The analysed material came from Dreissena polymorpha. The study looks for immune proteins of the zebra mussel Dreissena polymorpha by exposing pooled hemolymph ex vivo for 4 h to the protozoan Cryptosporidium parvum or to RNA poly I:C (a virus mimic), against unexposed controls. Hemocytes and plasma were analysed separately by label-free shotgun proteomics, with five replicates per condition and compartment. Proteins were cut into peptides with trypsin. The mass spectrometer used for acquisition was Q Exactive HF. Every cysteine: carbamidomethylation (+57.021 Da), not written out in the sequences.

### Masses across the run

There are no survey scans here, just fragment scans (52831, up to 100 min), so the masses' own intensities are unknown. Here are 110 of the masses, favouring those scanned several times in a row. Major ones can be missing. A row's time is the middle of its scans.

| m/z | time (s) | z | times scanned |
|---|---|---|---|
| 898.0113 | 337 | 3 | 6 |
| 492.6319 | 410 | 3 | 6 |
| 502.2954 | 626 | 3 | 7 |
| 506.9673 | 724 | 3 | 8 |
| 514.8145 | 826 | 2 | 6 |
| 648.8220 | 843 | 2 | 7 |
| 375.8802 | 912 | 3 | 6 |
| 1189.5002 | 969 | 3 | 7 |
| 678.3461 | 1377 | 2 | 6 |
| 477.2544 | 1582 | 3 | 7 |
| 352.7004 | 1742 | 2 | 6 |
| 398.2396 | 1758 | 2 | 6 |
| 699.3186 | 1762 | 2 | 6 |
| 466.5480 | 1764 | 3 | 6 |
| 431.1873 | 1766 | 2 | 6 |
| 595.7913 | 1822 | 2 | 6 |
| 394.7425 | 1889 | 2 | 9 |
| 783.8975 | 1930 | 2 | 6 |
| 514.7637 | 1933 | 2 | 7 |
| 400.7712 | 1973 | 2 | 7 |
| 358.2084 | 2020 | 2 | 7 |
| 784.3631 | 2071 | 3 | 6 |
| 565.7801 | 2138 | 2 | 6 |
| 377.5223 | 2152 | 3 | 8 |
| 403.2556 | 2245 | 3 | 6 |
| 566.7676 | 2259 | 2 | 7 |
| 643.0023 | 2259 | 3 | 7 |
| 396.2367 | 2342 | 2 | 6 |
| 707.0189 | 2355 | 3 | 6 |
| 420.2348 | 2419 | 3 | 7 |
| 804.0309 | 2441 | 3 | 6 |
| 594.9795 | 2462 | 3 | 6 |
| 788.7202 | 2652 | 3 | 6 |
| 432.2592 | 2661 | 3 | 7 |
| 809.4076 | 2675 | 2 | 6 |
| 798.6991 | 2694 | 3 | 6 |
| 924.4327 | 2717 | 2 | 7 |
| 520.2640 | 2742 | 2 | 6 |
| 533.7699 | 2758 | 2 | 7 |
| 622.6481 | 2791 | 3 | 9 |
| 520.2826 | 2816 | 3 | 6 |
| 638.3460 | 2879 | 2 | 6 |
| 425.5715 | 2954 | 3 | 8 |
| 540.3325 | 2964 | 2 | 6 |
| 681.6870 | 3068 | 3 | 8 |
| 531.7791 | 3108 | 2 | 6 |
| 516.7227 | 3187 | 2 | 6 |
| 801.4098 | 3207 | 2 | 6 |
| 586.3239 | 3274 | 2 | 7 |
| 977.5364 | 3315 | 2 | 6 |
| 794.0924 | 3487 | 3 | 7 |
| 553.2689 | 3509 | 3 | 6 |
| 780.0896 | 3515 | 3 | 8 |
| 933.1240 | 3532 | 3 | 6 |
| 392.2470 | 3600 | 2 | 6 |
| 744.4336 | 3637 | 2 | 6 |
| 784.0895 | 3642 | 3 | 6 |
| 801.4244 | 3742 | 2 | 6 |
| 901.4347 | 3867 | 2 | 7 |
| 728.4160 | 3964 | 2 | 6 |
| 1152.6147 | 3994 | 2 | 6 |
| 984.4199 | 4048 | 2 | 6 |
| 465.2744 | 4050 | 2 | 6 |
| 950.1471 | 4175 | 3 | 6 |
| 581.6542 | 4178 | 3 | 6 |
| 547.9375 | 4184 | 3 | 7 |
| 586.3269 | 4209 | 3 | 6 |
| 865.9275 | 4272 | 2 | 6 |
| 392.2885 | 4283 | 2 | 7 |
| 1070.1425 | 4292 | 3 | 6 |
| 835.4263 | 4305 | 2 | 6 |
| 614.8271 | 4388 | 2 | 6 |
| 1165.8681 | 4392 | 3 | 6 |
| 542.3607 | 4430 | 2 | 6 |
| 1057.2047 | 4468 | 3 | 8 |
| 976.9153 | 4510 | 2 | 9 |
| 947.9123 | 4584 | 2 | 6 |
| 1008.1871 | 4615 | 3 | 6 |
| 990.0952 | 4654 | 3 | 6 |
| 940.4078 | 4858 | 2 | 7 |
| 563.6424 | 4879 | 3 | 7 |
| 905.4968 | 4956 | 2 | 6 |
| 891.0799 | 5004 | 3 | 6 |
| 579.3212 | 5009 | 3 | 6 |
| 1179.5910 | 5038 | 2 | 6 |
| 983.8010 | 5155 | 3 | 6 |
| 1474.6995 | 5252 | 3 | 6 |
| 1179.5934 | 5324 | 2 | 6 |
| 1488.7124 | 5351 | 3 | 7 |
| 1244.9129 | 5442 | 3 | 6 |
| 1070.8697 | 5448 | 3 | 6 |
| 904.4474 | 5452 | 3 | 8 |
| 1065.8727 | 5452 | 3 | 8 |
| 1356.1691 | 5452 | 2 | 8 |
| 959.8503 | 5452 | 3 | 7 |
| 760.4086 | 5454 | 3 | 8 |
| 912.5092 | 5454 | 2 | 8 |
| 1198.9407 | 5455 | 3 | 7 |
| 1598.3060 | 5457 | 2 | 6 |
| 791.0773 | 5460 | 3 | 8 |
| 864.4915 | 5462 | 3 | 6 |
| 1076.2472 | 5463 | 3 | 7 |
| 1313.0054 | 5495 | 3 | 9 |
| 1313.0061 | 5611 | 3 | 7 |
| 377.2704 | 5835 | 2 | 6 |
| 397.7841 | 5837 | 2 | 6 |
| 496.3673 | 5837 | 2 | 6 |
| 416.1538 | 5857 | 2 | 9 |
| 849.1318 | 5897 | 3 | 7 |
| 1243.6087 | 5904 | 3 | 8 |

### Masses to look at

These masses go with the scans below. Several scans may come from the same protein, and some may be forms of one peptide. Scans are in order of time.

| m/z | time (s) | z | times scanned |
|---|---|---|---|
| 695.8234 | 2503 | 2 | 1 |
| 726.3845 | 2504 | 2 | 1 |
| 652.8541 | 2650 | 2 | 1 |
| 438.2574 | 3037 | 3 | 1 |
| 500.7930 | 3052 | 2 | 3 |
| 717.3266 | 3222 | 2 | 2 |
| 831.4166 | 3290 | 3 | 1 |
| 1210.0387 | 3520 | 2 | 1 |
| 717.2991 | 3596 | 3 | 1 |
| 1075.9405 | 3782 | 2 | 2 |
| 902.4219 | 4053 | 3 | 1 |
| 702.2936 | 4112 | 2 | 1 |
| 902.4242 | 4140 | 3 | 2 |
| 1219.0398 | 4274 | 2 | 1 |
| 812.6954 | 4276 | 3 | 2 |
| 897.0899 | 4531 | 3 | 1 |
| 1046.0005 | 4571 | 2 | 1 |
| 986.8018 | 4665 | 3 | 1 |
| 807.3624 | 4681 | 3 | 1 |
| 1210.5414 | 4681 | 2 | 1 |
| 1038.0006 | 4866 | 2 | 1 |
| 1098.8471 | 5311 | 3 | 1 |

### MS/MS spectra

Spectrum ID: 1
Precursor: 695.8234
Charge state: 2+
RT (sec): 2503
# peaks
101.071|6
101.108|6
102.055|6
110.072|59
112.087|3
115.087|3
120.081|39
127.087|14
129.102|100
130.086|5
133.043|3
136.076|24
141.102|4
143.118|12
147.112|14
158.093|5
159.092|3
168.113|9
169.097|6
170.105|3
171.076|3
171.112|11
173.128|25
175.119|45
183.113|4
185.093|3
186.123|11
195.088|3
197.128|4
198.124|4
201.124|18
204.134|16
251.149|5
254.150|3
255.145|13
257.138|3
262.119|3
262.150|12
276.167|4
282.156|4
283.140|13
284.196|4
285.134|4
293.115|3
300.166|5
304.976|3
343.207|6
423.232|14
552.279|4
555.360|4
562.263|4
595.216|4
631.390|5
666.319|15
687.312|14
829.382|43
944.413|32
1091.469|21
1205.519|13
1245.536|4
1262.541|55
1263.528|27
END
Interpretation: KGNFDYNEFTR
Confidence: 0.99
Source protein: EF-hand domain-containing protein (DPMN_084397, A0A9D3YE82)
Identified fragments: 1262.54 -> y10 | 175.12 -> y1 | 829.38 -> y6 | 120.08 -> imm F | 944.41 -> y7 | 136.08 -> imm Y | 1091.47 -> y8 | 666.32 -> y5 | 423.23 -> y3 | 687.31 -> prec-NH3 2+ | 1205.52 -> y9 | 283.14 -> b3-NH3 | 186.12 -> b2 | 168.11 -> b2-H2O | 169.10 -> b2-NH3 | 101.11 -> a1 | 102.06 -> imm E | 158.09 -> y1-NH3 | 300.17 -> b3 | 552.28 -> y4 | 562.26 -> b5 | 276.17 -> y2 | 282.16 -> b3-H2O | 112.09 -> imm R-NH3 | 262.12 -> int(NF)

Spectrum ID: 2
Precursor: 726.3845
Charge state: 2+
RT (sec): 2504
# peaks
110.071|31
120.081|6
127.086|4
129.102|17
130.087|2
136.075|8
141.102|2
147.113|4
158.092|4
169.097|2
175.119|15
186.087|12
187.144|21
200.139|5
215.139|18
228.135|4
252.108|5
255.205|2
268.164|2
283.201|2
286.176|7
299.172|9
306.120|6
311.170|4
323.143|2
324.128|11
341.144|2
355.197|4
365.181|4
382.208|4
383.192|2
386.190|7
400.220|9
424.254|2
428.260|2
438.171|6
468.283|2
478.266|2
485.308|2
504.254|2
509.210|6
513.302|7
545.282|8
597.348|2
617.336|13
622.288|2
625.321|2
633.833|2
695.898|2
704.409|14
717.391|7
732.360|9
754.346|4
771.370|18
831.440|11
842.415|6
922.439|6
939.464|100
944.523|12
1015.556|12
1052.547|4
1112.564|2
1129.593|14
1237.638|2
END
Interpretation: TLANLPAPENQQR
Confidence: 0.99
Source protein: t-SNARE coiled-coil homology domain-containing protein (DPMN_085390, A0A9D3YCL5)
Identified fragments: 939.46 -> y8 | 187.14 -> a2 | 215.14 -> b2 | 771.37 -> y6 | 175.12 -> y1 | 186.09 -> int(AN) | 400.22 -> b4 | 299.17 -> int(LAN) | 545.28 -> y4 | 386.19 -> y6 2+ | 286.18 -> b3 | 513.30 -> b5 | 842.42 -> y7 | 922.44 -> y8-NH3 | 200.14 -> int(NL-CO) | 1052.55 -> y9 | 158.09 -> y1-NH3 | 228.14 -> int(NL) | 382.21 -> b4-H2O | 754.35 -> y6-NH3 | 169.10 -> int(PA) | 1237.64 -> y11 | 141.10 -> int(PA-CO) | 383.19 -> b4-NH3 | 341.14 -> int(PEN) | 485.31 -> a5 | 268.16 -> b3-H2O

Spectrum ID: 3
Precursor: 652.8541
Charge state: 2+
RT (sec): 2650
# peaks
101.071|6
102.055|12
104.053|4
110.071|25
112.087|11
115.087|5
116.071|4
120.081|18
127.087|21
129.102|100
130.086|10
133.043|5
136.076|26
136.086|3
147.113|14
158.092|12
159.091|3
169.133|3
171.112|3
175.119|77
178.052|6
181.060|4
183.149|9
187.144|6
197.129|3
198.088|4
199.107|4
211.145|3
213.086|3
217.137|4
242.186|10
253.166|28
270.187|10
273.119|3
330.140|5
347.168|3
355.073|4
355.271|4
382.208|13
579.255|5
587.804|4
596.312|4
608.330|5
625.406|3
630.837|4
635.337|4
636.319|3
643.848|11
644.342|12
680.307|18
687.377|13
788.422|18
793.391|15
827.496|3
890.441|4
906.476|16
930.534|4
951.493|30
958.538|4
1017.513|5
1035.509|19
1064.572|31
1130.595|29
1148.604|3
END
Interpretation: LRELLTTMGDR
Confidence: 0.99
Source protein: EF-hand domain-containing protein (DPMN_084397, A0A9D3YE82)
Identified fragments: 175.12 -> y1 | 1130.60 -> b10 | 253.17 -> b2-NH3 | 1035.51 -> y9 | 680.31 -> y6 | 906.48 -> y8 | 793.39 -> y7 | 382.21 -> b3-NH3 | 644.34 -> prec-NH3 2+ | 158.09 -> y1-NH3 | 102.06 -> imm E | 643.85 -> prec-H2O 2+ | 112.09 -> imm R-NH3 | 270.19 -> b2 | 1017.51 -> y9-H2O | 330.14 -> y3-NH3 | 579.26 -> y5 | 587.80 -> y10-NH3 2+ | 596.31 -> y10 2+ | 104.05 -> imm M | 958.54 -> b8 | 827.50 -> b7 | 347.17 -> y3 | 625.41 -> b5 | 273.12 -> y2-NH3
Looks chimeric with: LKLYTGAAEAIR, charge 2, m/z 653.38; its peaks: 242.19 -> b2 | 355.27 -> b3 | 687.38 -> y7 | 788.42 -> y8 | 951.49 -> y9 | 1064.57 -> y10

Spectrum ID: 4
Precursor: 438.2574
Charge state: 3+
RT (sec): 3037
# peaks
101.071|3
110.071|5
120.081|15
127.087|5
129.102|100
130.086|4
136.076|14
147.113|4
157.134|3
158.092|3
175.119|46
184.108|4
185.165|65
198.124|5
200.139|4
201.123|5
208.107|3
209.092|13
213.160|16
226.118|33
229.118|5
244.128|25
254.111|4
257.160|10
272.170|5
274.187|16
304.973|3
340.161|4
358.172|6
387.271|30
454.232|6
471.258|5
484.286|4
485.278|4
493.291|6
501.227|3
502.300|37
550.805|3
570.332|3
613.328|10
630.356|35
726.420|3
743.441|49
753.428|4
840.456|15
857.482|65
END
Interpretation: VLDKNLQDLVR
Confidence: 0.99
Source protein: AP-3 complex subunit delta domain-containing protein (DPMN_085914, A0A9D4BKP6)
Identified fragments: 857.48 -> y7 | 185.17 -> a2 | 743.44 -> y6 | 175.12 -> y1 | 502.30 -> y4 | 630.36 -> y5 | 387.27 -> y3 | 244.13 -> int(DK) | 274.19 -> y2 | 213.16 -> b2 | 840.46 -> y7-NH3 | 613.33 -> y5-NH3 | 257.16 -> y2-NH3 | 493.29 -> y8 2+ | 358.17 -> int(DKN) | 471.26 -> int(LDKN) | 229.12 -> int(LD) | 201.12 -> int(LD-CO) | 484.29 -> y4-H2O | 101.07 -> imm Q | 550.81 -> y9 2+ | 158.09 -> y1-NH3 | 726.42 -> y6-NH3

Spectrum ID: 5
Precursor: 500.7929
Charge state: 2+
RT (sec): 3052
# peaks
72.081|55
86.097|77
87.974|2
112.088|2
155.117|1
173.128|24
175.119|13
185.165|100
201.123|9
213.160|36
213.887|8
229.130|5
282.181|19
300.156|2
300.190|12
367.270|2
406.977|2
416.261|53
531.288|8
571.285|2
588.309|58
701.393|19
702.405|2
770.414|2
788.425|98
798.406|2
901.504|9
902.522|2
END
Interpretation: VLSLD(+14.02)GGGIR
Confidence: 0.85
Source protein: phospholipase A2 (DPMN_023651, A0A9D4RBK9)
Identified fragments: 185.17 -> a2 | 788.43 -> y8 | 86.10 -> imm L/I | 588.31 -> y6 | 72.08 -> imm V | 213.16 -> b2 | 173.13 -> int(LS-CO) | 282.18 -> b3-H2O | 701.39 -> y7 | 175.12 -> y1 | 300.19 -> b3 | 901.50 -> y9 | 201.12 -> int(LS) | 571.29 -> y6-NH3 | 300.16 -> int(LD(+14.02)G) | 770.41 -> y8-H2O | 112.09 -> imm R-NH3

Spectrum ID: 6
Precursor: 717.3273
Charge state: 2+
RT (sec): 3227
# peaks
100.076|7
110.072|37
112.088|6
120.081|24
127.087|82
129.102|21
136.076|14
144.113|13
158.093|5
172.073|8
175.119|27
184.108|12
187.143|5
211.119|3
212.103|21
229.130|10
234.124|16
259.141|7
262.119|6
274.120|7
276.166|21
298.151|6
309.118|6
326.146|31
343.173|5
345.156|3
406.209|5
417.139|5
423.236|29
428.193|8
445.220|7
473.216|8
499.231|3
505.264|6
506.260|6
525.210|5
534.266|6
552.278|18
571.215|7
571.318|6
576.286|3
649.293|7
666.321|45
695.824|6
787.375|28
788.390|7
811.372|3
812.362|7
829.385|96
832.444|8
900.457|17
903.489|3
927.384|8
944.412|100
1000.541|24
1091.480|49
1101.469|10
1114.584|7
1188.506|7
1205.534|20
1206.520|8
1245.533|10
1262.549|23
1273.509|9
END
Compared with scan 1, this peptide measures about 43.01 Da heavier. Shared peaks include scan 1's y3, y4, y5, y6, y7, y8, y9 and y10. Shifted by that mass: that scan's b2 to 229.13, b3 to 343.17.
Interpretation: K(+43.01)GNFDYNEFTR
Confidence: 0.60
Also possible: (+43.01)-KGNFDYNEFTR (prob. 0.30)
Source protein: EF-hand domain-containing protein (DPMN_084397, A0A9D3YE82)
Identified fragments, taking the likeliest candidate: 944.41 -> y7 | 829.39 -> y6 | 1091.48 -> y8 | 666.32 -> y5 | 326.15 -> b3-NH3 | 423.24 -> y3 | 175.12 -> y1 | 120.08 -> imm F | 1262.55 -> y10 | 212.10 -> b2-NH3 | 276.17 -> y2 | 1205.53 -> y9 | 552.28 -> y4 | 234.12 -> int(NF-CO) | 136.08 -> imm Y | 144.11 -> a1 | 229.13 -> b2 | 172.07 -> int(GN) | 927.38 -> y7-NH3 | 473.22 -> b4-NH3 | 1188.51 -> y9-NH3 | 812.36 -> y6-NH3 | 649.29 -> y5-NH3 | 259.14 -> y2-NH3 | 262.12 -> int(NF) | 112.09 -> imm R-NH3 | 534.27 -> y4-H2O | 158.09 -> y1-NH3 | 343.17 -> b3 | 406.21 -> y3-NH3 | 211.12 -> b2-H2O | 811.37 -> y6-H2O

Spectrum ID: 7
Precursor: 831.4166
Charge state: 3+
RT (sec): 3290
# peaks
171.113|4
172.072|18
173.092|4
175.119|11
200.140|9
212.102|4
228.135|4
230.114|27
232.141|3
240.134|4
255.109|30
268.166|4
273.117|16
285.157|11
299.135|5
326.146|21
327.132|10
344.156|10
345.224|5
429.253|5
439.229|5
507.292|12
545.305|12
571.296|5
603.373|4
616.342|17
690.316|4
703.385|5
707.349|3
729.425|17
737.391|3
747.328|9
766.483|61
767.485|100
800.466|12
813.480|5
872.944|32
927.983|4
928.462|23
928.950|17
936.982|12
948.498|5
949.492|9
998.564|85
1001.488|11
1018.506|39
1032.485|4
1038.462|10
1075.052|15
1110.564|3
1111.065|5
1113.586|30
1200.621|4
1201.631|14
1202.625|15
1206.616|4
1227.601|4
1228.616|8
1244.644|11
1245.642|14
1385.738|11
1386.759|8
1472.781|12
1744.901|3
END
Interpretation: GNTALYQGGSASGSKDPTALAAEIGR
Confidence: 0.99
Source protein: a variant or close relative of t-SNARE coiled-coil homology domain-containing protein (DPMN_085390, A0A9D3YCL5)
Identified fragments: 998.56 -> y10 | 1018.51 -> y21 2+ | 872.94 -> y19 2+ | 1113.59 -> y11 | 255.11 -> b3-H2O | 928.46 -> y20-NH3 2+ | 326.15 -> b4-H2O | 172.07 -> b2 | 616.34 -> y6 | 729.43 -> y7 | 273.12 -> b3 | 1075.05 -> y22 2+ | 800.47 -> y8 | 936.98 -> y20 2+ | 545.31 -> y5 | 1472.78 -> y15 | 1385.74 -> y14 | 175.12 -> y1 | 1001.49 -> b22-NH3 2+ | 344.16 -> b4 | 327.13 -> b4-NH3 | 1111.07 -> y23 2+ isotope | 345.22 -> y3 | 439.23 -> b5-H2O | 173.09 -> int(TA) | 171.11 -> int(IG) | 1744.90 -> y19 | 232.14 -> y2 | 1110.56 -> y23 2+

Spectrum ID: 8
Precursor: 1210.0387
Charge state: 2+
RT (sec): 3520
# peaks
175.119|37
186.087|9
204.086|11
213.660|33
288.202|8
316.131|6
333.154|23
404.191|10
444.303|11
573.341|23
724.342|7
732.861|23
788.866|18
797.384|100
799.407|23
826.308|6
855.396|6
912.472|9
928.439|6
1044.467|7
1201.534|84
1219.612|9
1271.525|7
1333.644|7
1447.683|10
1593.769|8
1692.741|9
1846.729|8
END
Interpretation: NAFACFDENNSGYINEERLR
Confidence: 0.99
Source protein: EF-hand domain-containing protein (DPMN_084397, A0A9D3YE82)
Identified fragments: 797.38 -> y13 2+ | 1201.53 -> prec-NH3 2+ | 175.12 -> y1 | 333.15 -> b3 | 799.41 -> y6-NH3 | 573.34 -> y4 | 732.86 -> y12 2+ | 788.87 -> y13-NH3 2+ | 444.30 -> y3 | 1447.68 -> y12-NH3 | 404.19 -> b4 | 1219.61 -> y10-NH3 | 186.09 -> b2 | 1593.77 -> y13 | 1846.73 -> b16 | 288.20 -> y2 | 1333.64 -> y11-NH3 | 724.34 -> y12-NH3 2+ | 316.13 -> b3-NH3 | 928.44 -> y15 2+ | 826.31 -> b7

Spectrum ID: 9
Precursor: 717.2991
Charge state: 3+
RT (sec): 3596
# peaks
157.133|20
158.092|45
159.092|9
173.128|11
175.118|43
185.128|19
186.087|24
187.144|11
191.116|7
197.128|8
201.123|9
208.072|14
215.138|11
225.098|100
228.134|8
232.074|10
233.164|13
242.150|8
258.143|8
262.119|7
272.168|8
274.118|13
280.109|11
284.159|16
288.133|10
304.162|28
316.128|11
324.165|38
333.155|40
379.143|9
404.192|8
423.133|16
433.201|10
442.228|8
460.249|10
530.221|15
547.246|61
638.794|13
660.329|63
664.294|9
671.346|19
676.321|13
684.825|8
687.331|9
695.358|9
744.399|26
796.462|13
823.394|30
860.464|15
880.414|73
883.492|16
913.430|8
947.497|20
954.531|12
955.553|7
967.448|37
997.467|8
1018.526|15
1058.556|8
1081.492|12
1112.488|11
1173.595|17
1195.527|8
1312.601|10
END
Relative to scan 8, this peptide measures about 269.19 Da lighter. The peaks in common include scan 8's b2, b3, b4 and y1. Moved by the same mass: that scan's y4 to 304.16 (y2 here).
Interpretation: NAFACFDENNSGYINEER
Confidence: 0.99
Source protein: EF-hand domain-containing protein (DPMN_084397, A0A9D3YE82)
Identified fragments: 880.41 -> y7 | 660.33 -> y5 | 547.25 -> y4 | 158.09 -> a2 | 175.12 -> y1 | 333.16 -> b3 | 967.45 -> y8 | 823.39 -> y6 | 304.16 -> y2 | 186.09 -> b2 | 423.13 -> int(CFD) | 530.22 -> y4-NH3 | 1081.49 -> y9 | 316.13 -> b3-NH3 | 433.20 -> y3 | 232.07 -> int(AC) | 379.14 -> int(FAC) | 1195.53 -> y10 | 228.13 -> int(IN) | 404.19 -> b4

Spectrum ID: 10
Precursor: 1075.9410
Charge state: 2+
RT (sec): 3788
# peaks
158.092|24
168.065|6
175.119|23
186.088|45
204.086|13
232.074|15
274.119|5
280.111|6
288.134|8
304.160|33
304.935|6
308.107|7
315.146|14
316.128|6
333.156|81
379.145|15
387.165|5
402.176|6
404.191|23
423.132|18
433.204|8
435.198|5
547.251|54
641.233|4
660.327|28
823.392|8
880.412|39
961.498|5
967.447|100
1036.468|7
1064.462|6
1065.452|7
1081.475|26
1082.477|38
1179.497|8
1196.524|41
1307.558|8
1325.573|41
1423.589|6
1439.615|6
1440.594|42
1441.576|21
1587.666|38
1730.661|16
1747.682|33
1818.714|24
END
Relative to scan 9, this peptide measures about 0.99 Da heavier. Recurring here: that scan's y1, y2, y3, y4, y5, y6, y7 and y8. Shifted by that mass: that scan's y9 to 1082.48, y10 to 1196.52.
Interpretation: NAFACFDENN(+0.98)SGYINEER
Confidence: 0.55
Also possible: NAFACFDEN(+0.98)NSGYINEER (prob. 0.40)
Source protein: EF-hand domain-containing protein (DPMN_084397, A0A9D3YE82)
Identified fragments, taking the likeliest candidate: 967.45 -> y8 | 333.16 -> b3 | 547.25 -> y4 | 186.09 -> b2 | 1440.59 -> y12 | 1196.52 -> y10 | 1325.57 -> y11 | 880.41 -> y7 | 1082.48 -> y9 | 1587.67 -> y13 | 1747.68 -> y14 | 304.16 -> y2 | 660.33 -> y5 | 158.09 -> a2 | 1818.71 -> y15 | 404.19 -> b4 | 175.12 -> y1 | 423.13 -> int(CFD) | 1730.66 -> y14-NH3 | 379.15 -> int(FAC) | 232.07 -> int(AC) | 315.15 -> b3-H2O | 433.20 -> y3 | 1179.50 -> y10-NH3 | 1307.56 -> y11-H2O | 823.39 -> y6 | 1065.45 -> y9-NH3 | 308.11 -> int(CF) | 1423.59 -> y12-NH3 | 280.11 -> int(CF-CO) | 1064.46 -> y9-H2O | 316.13 -> b3-NH3 | 387.17 -> b4-NH3

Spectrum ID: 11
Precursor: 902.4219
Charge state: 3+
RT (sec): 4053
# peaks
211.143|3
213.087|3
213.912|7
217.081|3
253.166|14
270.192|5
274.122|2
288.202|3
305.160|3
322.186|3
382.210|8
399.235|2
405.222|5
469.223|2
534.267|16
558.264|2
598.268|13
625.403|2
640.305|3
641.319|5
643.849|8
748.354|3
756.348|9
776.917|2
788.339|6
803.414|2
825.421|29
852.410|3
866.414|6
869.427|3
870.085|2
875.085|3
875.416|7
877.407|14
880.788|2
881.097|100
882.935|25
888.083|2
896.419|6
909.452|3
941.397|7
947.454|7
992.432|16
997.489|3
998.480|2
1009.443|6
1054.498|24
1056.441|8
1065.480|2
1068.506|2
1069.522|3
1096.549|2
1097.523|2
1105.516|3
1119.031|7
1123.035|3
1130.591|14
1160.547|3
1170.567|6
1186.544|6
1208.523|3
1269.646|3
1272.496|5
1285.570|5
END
Compared with scan 3, this peptide measures about 1400.55 Da heavier. The peaks in common include that scan's b2, b5 and b10.
Interpretation: LRELLTTMGDRFTDDEVDEM(+15.99)FR
Confidence: 0.99
Source protein: EF-hand domain-containing protein (DPMN_084397, A0A9D3YE82)
Identified fragments: 825.42 -> b14 2+ | 882.94 -> b15 2+ | 1054.50 -> b18 2+ | 992.43 -> y8-CH4SO | 534.27 -> y4-CH4SO | 1130.59 -> b10 | 877.41 -> y7-CH4SO | 253.17 -> b2-NH3 | 598.27 -> y4 | 643.85 -> b11 2+ | 1056.44 -> y8 | 382.21 -> b3-NH3 | 941.40 -> y7 | 947.45 -> b16 2+ | 1119.03 -> b19 2+ | 896.42 -> prec-H2O 3+ | 788.34 -> y12 2+ | 405.22 -> y3-CH4SO | 1272.50 -> y10 | 270.19 -> b2 | 305.16 -> y2-NH3 | 217.08 -> int(TD) | 322.19 -> y2 | 1269.65 -> b11-NH3 | 625.40 -> b5 | 469.22 -> y3 | 399.24 -> b3

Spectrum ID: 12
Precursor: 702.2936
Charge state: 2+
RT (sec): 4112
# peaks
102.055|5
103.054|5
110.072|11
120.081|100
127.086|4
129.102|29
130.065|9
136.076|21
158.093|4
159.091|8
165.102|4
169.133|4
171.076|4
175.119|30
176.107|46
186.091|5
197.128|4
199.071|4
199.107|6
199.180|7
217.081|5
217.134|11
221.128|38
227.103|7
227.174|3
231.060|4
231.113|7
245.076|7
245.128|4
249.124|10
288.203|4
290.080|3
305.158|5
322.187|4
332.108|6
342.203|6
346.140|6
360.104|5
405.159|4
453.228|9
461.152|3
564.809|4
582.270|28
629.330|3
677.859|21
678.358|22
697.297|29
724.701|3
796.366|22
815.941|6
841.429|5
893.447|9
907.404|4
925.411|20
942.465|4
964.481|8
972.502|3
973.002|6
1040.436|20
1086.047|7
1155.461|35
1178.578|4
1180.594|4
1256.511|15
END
Interpretation: FTDDEVDEMFR
Confidence: 0.99
Source protein: EF-hand domain-containing protein (DPMN_084397, A0A9D3YE82)
Identified fragments: 120.08 -> imm F | 221.13 -> a2 | 1155.46 -> y9 | 175.12 -> y1 | 697.30 -> y5 | 582.27 -> y4 | 796.37 -> y6 | 1040.44 -> y8 | 925.41 -> y7 | 1256.51 -> y10 | 249.12 -> b2 | 453.23 -> y3 | 231.11 -> b2-H2O | 245.08 -> int(DE) | 332.11 -> int(TDD) | 346.14 -> b3-H2O | 305.16 -> y2-NH3 | 217.08 -> int(TD) | 360.10 -> int(DDE) | 102.06 -> imm E | 322.19 -> y2 | 231.06 -> int(DD) | 907.40 -> y7-H2O | 158.09 -> y1-NH3 | 199.07 -> int(TD-H2O) | 461.15 -> int(TDDE)

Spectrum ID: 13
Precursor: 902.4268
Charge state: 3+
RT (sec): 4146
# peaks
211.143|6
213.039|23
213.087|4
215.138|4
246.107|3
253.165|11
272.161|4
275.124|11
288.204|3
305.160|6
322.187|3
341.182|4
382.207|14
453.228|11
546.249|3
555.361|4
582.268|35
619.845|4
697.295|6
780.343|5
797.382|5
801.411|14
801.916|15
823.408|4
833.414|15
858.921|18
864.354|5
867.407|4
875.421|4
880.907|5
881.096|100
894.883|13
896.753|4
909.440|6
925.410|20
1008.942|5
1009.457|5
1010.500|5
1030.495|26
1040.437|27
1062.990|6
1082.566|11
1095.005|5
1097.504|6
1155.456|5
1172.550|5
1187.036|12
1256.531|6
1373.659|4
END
Compared with scan 12, this peptide measures about 1301.69 Da heavier. The peaks in common include that scan's y2, y3, y4, y5, y7, y8 and y9.
Interpretation: LRELLTTM(+15.99)GDRFTDDEVDEMFR
Confidence: 0.90
Source protein: EF-hand domain-containing protein (DPMN_084397, A0A9D3YE82)
Identified fragments: 582.27 -> y4 | 1040.44 -> y8 | 925.41 -> y7 | 833.41 -> b14 2+ | 382.21 -> b3-NH3 | 253.17 -> b2-NH3 | 453.23 -> y3 | 697.30 -> y5 | 305.16 -> y2-NH3 | 780.34 -> y12 2+ | 1155.46 -> y9 | 896.75 -> prec-NH3 3+ | 322.19 -> y2

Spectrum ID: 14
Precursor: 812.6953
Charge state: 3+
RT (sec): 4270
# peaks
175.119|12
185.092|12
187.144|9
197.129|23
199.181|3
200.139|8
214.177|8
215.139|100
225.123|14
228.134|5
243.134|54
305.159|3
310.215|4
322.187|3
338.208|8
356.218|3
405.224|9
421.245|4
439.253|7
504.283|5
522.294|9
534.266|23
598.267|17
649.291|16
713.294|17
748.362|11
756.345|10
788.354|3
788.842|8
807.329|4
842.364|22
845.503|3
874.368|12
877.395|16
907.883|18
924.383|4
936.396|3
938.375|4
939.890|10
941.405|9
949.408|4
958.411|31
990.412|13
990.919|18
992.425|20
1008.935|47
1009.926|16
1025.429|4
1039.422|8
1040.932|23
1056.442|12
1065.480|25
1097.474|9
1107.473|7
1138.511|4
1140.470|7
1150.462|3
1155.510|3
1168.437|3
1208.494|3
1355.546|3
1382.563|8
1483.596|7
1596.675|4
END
Compared with scan 11, the neutral mass is about 269.18 Da lighter. The peaks in common include scan 11's y2, y4, y7 and y8. Shifted by that mass: scan 11's b5 to 356.22 (b3 here).
Interpretation: ELLTTMGDRFTDDEVDEM(+15.99)FR
Confidence: 0.99
Source protein: EF-hand domain-containing protein (DPMN_084397, A0A9D3YE82)
Identified fragments: 215.14 -> a2 | 243.13 -> b2 | 1008.94 -> y17-CH4SO 2+ | 958.41 -> y16-CH4SO 2+ | 1065.48 -> y18-CH4SO 2+ | 534.27 -> y4-CH4SO | 1040.93 -> y17 2+ | 842.36 -> y14-CH4SO 2+ | 907.88 -> y15-CH4SO 2+ | 990.92 -> y16 2+ isotope | 598.27 -> y4 | 713.29 -> y5 | 649.29 -> y5-CH4SO | 225.12 -> b2-H2O | 990.41 -> y16 2+ | 175.12 -> y1 | 1056.44 -> y8 | 874.37 -> y14 2+ | 748.36 -> y6-CH4SO | 939.89 -> y15 2+ | 1097.47 -> y18 2+ | 941.41 -> y7 | 405.22 -> y3-CH4SO | 338.21 -> b3-H2O | 439.25 -> b4-H2O | 924.38 -> y7-NH3 | 305.16 -> y2-NH3 | 322.19 -> y2 | 356.22 -> b3

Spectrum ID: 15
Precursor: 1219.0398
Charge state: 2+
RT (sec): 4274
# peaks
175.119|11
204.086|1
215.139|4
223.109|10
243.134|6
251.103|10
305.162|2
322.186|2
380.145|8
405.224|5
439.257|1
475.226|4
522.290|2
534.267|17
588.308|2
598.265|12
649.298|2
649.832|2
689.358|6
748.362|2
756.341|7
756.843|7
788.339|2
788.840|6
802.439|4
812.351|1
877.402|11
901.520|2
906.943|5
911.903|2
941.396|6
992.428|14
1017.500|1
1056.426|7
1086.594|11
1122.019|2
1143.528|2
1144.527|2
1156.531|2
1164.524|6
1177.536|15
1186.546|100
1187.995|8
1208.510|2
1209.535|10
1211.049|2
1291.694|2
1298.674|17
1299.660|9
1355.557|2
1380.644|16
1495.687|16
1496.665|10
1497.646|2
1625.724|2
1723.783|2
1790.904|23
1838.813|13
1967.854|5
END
Interpretation: ELLTTMGDRFTDDEVDEM(+15.99)FR selected as M+1
Confidence: 0.99
Source protein: EF-hand domain-containing protein (DPMN_084397, A0A9D3YE82)
Identified fragments: 1186.55 -> prec-CH4SO 2+ | 534.27 -> y4-CH4SO | 1380.64 -> b12 | 1495.69 -> b13 | 992.43 -> y8-CH4SO | 1838.81 -> b16 | 598.27 -> y4 | 175.12 -> y1 | 877.40 -> y7-CH4SO | 1209.54 -> prec-H2O 2+ | 756.84 -> y12-CH4SO 2+ isotope | 1056.43 -> y8 | 756.34 -> y12-CH4SO 2+ | 689.36 -> b6 | 941.40 -> y7 | 243.13 -> b2 | 788.84 -> y12 2+ isotope | 405.22 -> y3-CH4SO | 1967.85 -> b17 | 215.14 -> a2 | 305.16 -> y2-NH3 | 322.19 -> y2 | 788.34 -> y12 2+ | 748.36 -> y6-CH4SO | 1723.78 -> b15 | 1208.51 -> y10-CH4SO | 649.30 -> y5-CH4SO | 1017.50 -> b9 | 812.35 -> y6 | 439.26 -> b4-H2O

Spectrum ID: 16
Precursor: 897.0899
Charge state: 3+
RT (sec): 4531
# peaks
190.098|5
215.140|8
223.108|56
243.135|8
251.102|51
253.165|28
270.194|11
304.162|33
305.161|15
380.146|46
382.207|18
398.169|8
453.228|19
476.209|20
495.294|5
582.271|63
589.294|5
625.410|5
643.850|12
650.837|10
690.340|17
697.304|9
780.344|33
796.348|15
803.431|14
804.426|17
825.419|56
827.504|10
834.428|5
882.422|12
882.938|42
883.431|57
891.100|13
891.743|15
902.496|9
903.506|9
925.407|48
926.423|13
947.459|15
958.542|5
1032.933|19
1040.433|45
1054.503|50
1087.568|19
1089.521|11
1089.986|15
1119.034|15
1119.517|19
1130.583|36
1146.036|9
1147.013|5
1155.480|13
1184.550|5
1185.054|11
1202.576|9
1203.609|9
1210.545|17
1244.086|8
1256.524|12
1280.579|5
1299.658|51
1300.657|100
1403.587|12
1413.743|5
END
Relative to scan 11, the neutral mass is about 16.00 Da lighter. Recurring here: scan 11's b5, b10, b11 2+, b14 2+, b15 2+, b16 2+, b18 2+ and b19 2+. Shifted by that mass: that scan's y3 to 453.23, y4 to 582.27, y7 to 925.41, y8 to 1040.43, y10 to 1256.52.
Interpretation: LRELLTTMGDRFTDDEVDEMFR
Confidence: 0.99
Source protein: EF-hand domain-containing protein (DPMN_084397, A0A9D3YE82)
Identified fragments: 582.27 -> y4 | 825.42 -> b14 2+ | 1054.50 -> b18 2+ | 925.41 -> y7 | 1040.43 -> y8 | 882.94 -> b15 2+ | 1130.58 -> b10 | 780.34 -> y12 2+ | 253.17 -> b2-NH3 | 453.23 -> y3 | 1032.93 -> y17 2+ | 382.21 -> b3-NH3 | 1210.55 -> y20 2+ | 305.16 -> y2-NH3 | 947.46 -> b16 2+ | 1119.03 -> b19 2+ | 1155.48 -> y9 | 891.10 -> prec-H2O 3+ | 1403.59 -> y11 | 643.85 -> b11 2+ | 1256.52 -> y10 | 270.19 -> b2 | 1185.05 -> b20 2+ isotope | 827.50 -> b7 | 697.30 -> y5 | 1146.04 -> y19 2+ | 243.14 -> int(EL) | 215.14 -> int(LT) | 495.29 -> b4-NH3 | 1184.55 -> b20 2+ | 625.41 -> b5 | 958.54 -> b8

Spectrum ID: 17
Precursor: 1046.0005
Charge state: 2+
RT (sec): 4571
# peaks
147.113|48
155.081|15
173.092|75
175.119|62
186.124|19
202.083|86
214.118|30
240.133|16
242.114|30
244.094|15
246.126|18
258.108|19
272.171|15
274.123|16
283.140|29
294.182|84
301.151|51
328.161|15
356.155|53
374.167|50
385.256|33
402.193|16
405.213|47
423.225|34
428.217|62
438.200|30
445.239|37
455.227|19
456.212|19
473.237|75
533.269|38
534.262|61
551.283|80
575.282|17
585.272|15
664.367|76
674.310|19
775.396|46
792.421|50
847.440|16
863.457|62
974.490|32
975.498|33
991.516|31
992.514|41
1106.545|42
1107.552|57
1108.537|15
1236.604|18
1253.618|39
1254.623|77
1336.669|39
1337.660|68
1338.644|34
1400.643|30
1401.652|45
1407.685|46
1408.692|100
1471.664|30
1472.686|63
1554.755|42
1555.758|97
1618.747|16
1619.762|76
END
Interpretation: ATSNVFAM(+15.99)FDQAQIQEFK
Confidence: 0.99
Source protein: EF-hand domain-containing protein (DPMN_084397, A0A9D3YE82)
Identified fragments: 202.08 -> int(SN) | 294.18 -> y2 | 551.28 -> y4 | 664.37 -> y5 | 173.09 -> b2 | 473.24 -> b5 | 863.46 -> y7 | 534.26 -> y4-NH3 | 1107.55 -> y9 isotope | 356.16 -> b4-H2O | 301.15 -> int(SNV) | 792.42 -> y6 | 374.17 -> b4 | 147.11 -> y1 | 405.21 -> y3-H2O | 1407.69 -> y12-CH4SO | 775.40 -> y6-NH3 | 1401.65 -> y11 isotope | 1106.55 -> y9 | 1554.76 -> y13-CH4SO | 1253.62 -> y10 | 533.27 -> y4-H2O | 445.24 -> a5 | 423.23 -> y3 | 975.50 -> y8-NH3 isotope | 974.49 -> y8-NH3 | 991.52 -> y8 | 242.11 -> b3-H2O | 214.12 -> int(NV) | 1400.64 -> y11 | 283.14 -> int(SNV-H2O) | 674.31 -> b7-NH3 | 455.23 -> b5-H2O | 186.12 -> int(NV-CO) | 258.11 -> int(QE) | 456.21 -> b5-NH3 | 1236.60 -> y10-NH3 | 1618.75 -> y13 | 328.16 -> int(QAQ) | 155.08 -> b2-H2O | 244.09 -> int(DQ)

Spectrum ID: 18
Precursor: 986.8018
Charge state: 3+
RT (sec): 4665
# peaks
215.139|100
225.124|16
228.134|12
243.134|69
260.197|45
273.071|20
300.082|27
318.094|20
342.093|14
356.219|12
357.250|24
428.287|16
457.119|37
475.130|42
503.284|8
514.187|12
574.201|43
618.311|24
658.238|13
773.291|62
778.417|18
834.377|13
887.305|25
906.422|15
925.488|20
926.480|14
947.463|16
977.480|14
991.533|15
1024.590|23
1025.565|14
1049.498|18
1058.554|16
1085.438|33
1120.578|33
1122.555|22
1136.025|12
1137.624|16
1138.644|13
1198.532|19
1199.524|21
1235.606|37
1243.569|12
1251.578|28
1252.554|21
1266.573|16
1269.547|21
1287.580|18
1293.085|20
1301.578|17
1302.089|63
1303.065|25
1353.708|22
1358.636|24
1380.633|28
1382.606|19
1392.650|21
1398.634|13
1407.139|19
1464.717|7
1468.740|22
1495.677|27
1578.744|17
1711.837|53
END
Relative to scan 14, the neutral mass is about 522.32 Da heavier. The peaks in common include scan 14's b2 and b3. Shifted by that mass, divided by the ion's charge: scan 14's y4 to 1120.58 (y9 here), y5 to 1235.61 (y10 here), y8 to 1578.74 (y13 here), y16 2+ to 1251.58 (y21 2+ here), y17 2+ to 1302.09 (y22 2+ here).
Interpretation: ELLTTMGDRFTDDEVDEMFREAPIK
Confidence: 0.99
Source protein: EF-hand domain-containing protein (DPMN_084397, A0A9D3YE82)
Identified fragments: 215.14 -> a2 | 243.13 -> b2 | 1302.09 -> y22 2+ | 260.20 -> y2 | 1235.61 -> y10 | 1120.58 -> y9 | 1251.58 -> y21 2+ | 1380.63 -> b12 | 1495.68 -> b13 | 1358.64 -> y23 2+ | 618.31 -> y10 2+ | 357.25 -> y3 | 1293.09 -> b22-NH3 2+ | 1049.50 -> y17 2+ | 1301.58 -> b22 2+ | 1578.74 -> y13 | 225.12 -> b2-H2O | 428.29 -> y4 | 991.53 -> y8 | 356.22 -> b3

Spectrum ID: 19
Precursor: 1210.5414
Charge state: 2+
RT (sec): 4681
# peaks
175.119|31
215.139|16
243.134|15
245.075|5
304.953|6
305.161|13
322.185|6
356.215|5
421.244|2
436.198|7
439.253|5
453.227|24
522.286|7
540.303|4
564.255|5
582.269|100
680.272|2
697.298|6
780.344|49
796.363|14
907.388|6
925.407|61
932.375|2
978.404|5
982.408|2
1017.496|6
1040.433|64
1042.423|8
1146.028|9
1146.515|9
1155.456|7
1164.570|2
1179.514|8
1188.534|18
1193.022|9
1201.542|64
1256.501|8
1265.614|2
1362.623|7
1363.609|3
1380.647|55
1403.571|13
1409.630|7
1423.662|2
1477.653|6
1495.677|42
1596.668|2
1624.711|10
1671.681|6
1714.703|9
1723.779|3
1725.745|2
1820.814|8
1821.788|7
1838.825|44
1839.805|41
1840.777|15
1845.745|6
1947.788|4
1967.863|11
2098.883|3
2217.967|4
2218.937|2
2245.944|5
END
Against scan 14, the neutral mass is about 16.00 Da lighter. Shared peaks include scan 14's b2, b3, y1 and y2. Moved by the same mass, divided by the ion's charge: that scan's y4 to 582.27, y5 to 697.30, y7 to 925.41, y8 to 1040.43, y16 2+ to 982.41.
Interpretation: ELLTTMGDRFTDDEVDEMFR
Confidence: 0.99
Source protein: EF-hand domain-containing protein (DPMN_084397, A0A9D3YE82)
Identified fragments: 582.27 -> y4 | 1201.54 -> prec-H2O 2+ | 1040.43 -> y8 | 925.41 -> y7 | 1380.65 -> b12 | 780.34 -> y12 2+ | 1838.83 -> b16 | 1495.68 -> b13 | 175.12 -> y1 | 453.23 -> y3 | 215.14 -> a2 | 243.13 -> b2 | 796.36 -> y6 | 305.16 -> y2-NH3 | 1403.57 -> y11 | 1967.86 -> b17 | 1624.71 -> b14 | 1714.70 -> y14-NH3 | 1146.03 -> y19 2+ | 1820.81 -> b16-H2O | 1256.50 -> y10 | 1821.79 -> b16-NH3 | 1155.46 -> y9 | 1362.62 -> b12-H2O | 436.20 -> y3-NH3 | 1017.50 -> b9 | 1477.65 -> b13-H2O | 907.39 -> y7-H2O | 1845.75 -> y15-NH3 | 322.19 -> y2 | 697.30 -> y5 | 245.08 -> int(DE) | 439.25 -> b4-H2O | 564.26 -> y4-H2O | 356.22 -> b3 | 2245.94 -> b19 | 540.30 -> b5-H2O | 2217.97 -> a19 | 1723.78 -> b15 | 1363.61 -> b12-NH3 | 2098.88 -> b18 | 1265.61 -> b11 | 1164.57 -> b10 | 680.27 -> y5-NH3 | 982.41 -> y16 2+

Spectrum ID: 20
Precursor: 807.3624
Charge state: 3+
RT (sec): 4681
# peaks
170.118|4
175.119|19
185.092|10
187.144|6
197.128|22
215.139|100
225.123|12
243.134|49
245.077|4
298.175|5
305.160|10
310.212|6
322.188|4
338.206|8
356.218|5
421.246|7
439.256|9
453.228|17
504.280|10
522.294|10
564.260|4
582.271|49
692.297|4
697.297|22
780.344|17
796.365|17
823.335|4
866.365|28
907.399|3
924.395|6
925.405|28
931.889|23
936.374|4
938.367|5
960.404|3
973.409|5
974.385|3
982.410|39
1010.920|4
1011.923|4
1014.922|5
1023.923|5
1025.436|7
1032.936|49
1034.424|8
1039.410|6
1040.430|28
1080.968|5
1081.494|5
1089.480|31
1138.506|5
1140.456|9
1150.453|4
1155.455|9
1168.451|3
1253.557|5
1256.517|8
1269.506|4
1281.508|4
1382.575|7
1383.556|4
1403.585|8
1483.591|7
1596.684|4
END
Same neutral mass as scan 19, at another charge and at about the same time. The peaks in common include scan 19's y6, y7, y8, y9, y10, y11, y12 2+ and y16 2+.
Interpretation: ELLTTMGDRFTDDEVDEMFR
Confidence: 0.99
Source protein: EF-hand domain-containing protein (DPMN_084397, A0A9D3YE82)
Identified fragments: 215.14 -> a2 | 243.13 -> b2 | 1032.94 -> y17 2+ | 582.27 -> y4 | 982.41 -> y16 2+ | 1089.48 -> y18 2+ | 866.37 -> y14 2+ | 1040.43 -> y8 | 925.41 -> y7 | 931.89 -> y15 2+ | 697.30 -> y5 | 175.12 -> y1 | 780.34 -> y12 2+ | 453.23 -> y3 | 796.37 -> y6 | 225.12 -> b2-H2O | 305.16 -> y2-NH3 | 439.26 -> b4-H2O | 1155.46 -> y9 | 1256.52 -> y10 | 338.21 -> b3-H2O | 1403.59 -> y11 | 356.22 -> b3 | 1023.92 -> y17-H2O 2+ | 973.41 -> y16-H2O 2+ | 1080.97 -> y18-NH3 2+ | 564.26 -> y4-H2O | 245.08 -> int(DE) | 322.19 -> y2 | 907.40 -> y7-H2O

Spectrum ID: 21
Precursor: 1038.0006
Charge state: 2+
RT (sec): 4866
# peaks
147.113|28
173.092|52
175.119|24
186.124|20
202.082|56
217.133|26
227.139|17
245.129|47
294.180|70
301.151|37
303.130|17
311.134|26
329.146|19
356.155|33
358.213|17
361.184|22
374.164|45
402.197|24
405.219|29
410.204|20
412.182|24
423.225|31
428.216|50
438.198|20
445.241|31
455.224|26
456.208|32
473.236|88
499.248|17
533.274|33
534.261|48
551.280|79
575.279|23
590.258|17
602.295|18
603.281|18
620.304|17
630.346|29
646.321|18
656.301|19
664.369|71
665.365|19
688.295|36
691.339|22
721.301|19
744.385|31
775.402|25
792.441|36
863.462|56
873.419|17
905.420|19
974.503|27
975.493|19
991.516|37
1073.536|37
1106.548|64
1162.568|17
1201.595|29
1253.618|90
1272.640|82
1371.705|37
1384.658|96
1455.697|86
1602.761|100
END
Compared with scan 17, this peptide measures about 16.00 Da lighter. The peaks in common include that scan's y2, y3, y4, y5, y7, y8, y9 and y10. Moved by the same mass: that scan's y11 to 1384.66, y13 to 1602.76.
Interpretation: ATSNVFAMFDQAQIQEFK
Confidence: 0.99
Source protein: EF-hand domain-containing protein (DPMN_084397, A0A9D3YE82)
Identified fragments: 1602.76 -> y13 | 1384.66 -> y11 | 1253.62 -> y10 | 473.24 -> b5 | 1455.70 -> y12 | 551.28 -> y4 | 664.37 -> y5 | 294.18 -> y2 | 1106.55 -> y9 | 202.08 -> int(SN) | 863.46 -> y7 | 173.09 -> b2 | 534.26 -> y4-NH3 | 374.16 -> b4 | 301.15 -> int(SNV) | 991.52 -> y8 | 356.16 -> b4-H2O | 533.27 -> y4-H2O | 456.21 -> b5-NH3 | 423.23 -> y3 | 445.24 -> a5 | 405.22 -> y3-H2O | 147.11 -> y1 | 974.50 -> y8-NH3 | 455.22 -> b5-H2O | 775.40 -> y6-NH3 | 402.20 -> int(TSNV) | 691.34 -> b7 | 361.18 -> int(NVF) | 603.28 -> b6-NH3 | 602.30 -> b6-H2O | 303.13 -> int(TSN) | 499.25 -> int(QIQE) | 620.30 -> b6

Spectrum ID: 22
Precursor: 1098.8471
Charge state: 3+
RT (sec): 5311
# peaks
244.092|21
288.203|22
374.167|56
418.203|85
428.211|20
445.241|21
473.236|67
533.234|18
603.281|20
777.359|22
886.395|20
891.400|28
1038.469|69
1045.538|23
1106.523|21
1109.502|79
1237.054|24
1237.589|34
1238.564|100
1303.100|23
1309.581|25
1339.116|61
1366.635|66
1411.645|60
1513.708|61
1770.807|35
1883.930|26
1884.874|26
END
Compared with scan 21, this peptide measures about 1219.53 Da heavier. Shared peaks include scan 21's b4 and b5. Shifted by that mass: scan 21's y1 to 1366.64 (y11 here), y2 to 1513.71 (y12 here), y4 to 1770.81 (y14 here), y5 to 1883.93 (y15 here).
Interpretation: ATSNVFAMFDQAQIQEFKEAFNMIDQDR
Confidence: 0.99
Source protein: EF-hand domain-containing protein (DPMN_084397, A0A9D3YE82)
Identified fragments: 1238.56 -> y10 | 418.20 -> y3 | 1109.50 -> y9 | 1038.47 -> y8 | 473.24 -> b5 | 1366.64 -> y11 | 1513.71 -> y12 | 1411.65 -> b13 | 374.17 -> b4 | 1770.81 -> y14 | 891.40 -> y7 | 1883.93 -> y15 | 1237.05 -> y20 2+ | 777.36 -> y6 | 445.24 -> a5 | 244.09 -> int(DQ) | 603.28 -> b6-NH3 | 533.23 -> y4

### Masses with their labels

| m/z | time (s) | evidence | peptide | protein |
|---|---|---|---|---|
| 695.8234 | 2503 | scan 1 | KGNFDYNEFTR | EF-hand domain-containing protein (A0A9D3YE82) |
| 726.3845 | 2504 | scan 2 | TLANLPAPENQQR | t-SNARE coiled-coil homology domain-containing protein (A0A9D3YCL5) |
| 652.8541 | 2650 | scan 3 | LRELLTTMGDR | EF-hand domain-containing protein (A0A9D3YE82) |
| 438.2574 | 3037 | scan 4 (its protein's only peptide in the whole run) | VLDKNLQDLVR | AP-3 complex subunit delta domain-containing protein (A0A9D4BKP6) (rests on one peptide) |
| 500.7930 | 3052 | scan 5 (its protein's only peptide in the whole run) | VLSLD(+14.02)GGGIR | phospholipase A2 (A0A9D4RBK9) (rests on one peptide) |
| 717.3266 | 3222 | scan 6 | K(+43.01)GNFDYNEFTR (site uncertain) | EF-hand domain-containing protein (A0A9D3YE82) |
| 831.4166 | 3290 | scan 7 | GNTALYQGGSASGSKDPTALAAEIGR | a variant or close relative of t-SNARE coiled-coil homology domain-containing protein (A0A9D3YCL5) |
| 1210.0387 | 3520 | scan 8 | NAFACFDENNSGYINEERLR | EF-hand domain-containing protein (A0A9D3YE82) |
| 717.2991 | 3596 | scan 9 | NAFACFDENNSGYINEER | EF-hand domain-containing protein (A0A9D3YE82) |
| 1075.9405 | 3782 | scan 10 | NAFACFDENN(+0.98)SGYINEER (site uncertain) | EF-hand domain-containing protein (A0A9D3YE82) |
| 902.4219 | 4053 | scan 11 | LRELLTTMGDRFTDDEVDEM(+15.99)FR | EF-hand domain-containing protein (A0A9D3YE82) |
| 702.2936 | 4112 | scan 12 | FTDDEVDEMFR | EF-hand domain-containing protein (A0A9D3YE82) |
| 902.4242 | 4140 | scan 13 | LRELLTTM(+15.99)GDRFTDDEVDEMFR | EF-hand domain-containing protein (A0A9D3YE82) |
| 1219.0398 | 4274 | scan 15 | ELLTTMGDRFTDDEVDEM(+15.99)FR selected as M+1 | EF-hand domain-containing protein (A0A9D3YE82) |
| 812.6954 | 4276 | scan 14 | ELLTTMGDRFTDDEVDEM(+15.99)FR | EF-hand domain-containing protein (A0A9D3YE82) |
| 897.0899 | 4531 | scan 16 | LRELLTTMGDRFTDDEVDEMFR | EF-hand domain-containing protein (A0A9D3YE82) |
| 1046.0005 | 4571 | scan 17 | ATSNVFAM(+15.99)FDQAQIQEFK | EF-hand domain-containing protein (A0A9D3YE82) |
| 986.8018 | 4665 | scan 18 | ELLTTMGDRFTDDEVDEMFREAPIK | EF-hand domain-containing protein (A0A9D3YE82) |
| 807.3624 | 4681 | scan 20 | ELLTTMGDRFTDDEVDEMFR | EF-hand domain-containing protein (A0A9D3YE82) |
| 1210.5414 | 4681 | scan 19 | ELLTTMGDRFTDDEVDEMFR | EF-hand domain-containing protein (A0A9D3YE82) |
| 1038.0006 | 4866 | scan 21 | ATSNVFAMFDQAQIQEFK | EF-hand domain-containing protein (A0A9D3YE82) |
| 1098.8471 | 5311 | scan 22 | ATSNVFAMFDQAQIQEFKEAFNMIDQDR | EF-hand domain-containing protein (A0A9D3YE82) |

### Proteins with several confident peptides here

- Scans 1, 3, 6, 8, 9, 10, 11, 12, 13, 14, 15, 16, 17, 18, 19, 20, 21 and 22: 10 peptides of EF-hand domain-containing protein (DPMN_084397, A0A9D3YE82). These scans cover residues 19-46 and 106-161 of its 172 residues.
- Scans 2 and 7: 2 peptides of t-SNARE coiled-coil homology domain-containing protein (DPMN_085390, A0A9D3YCL5) or of its close relatives.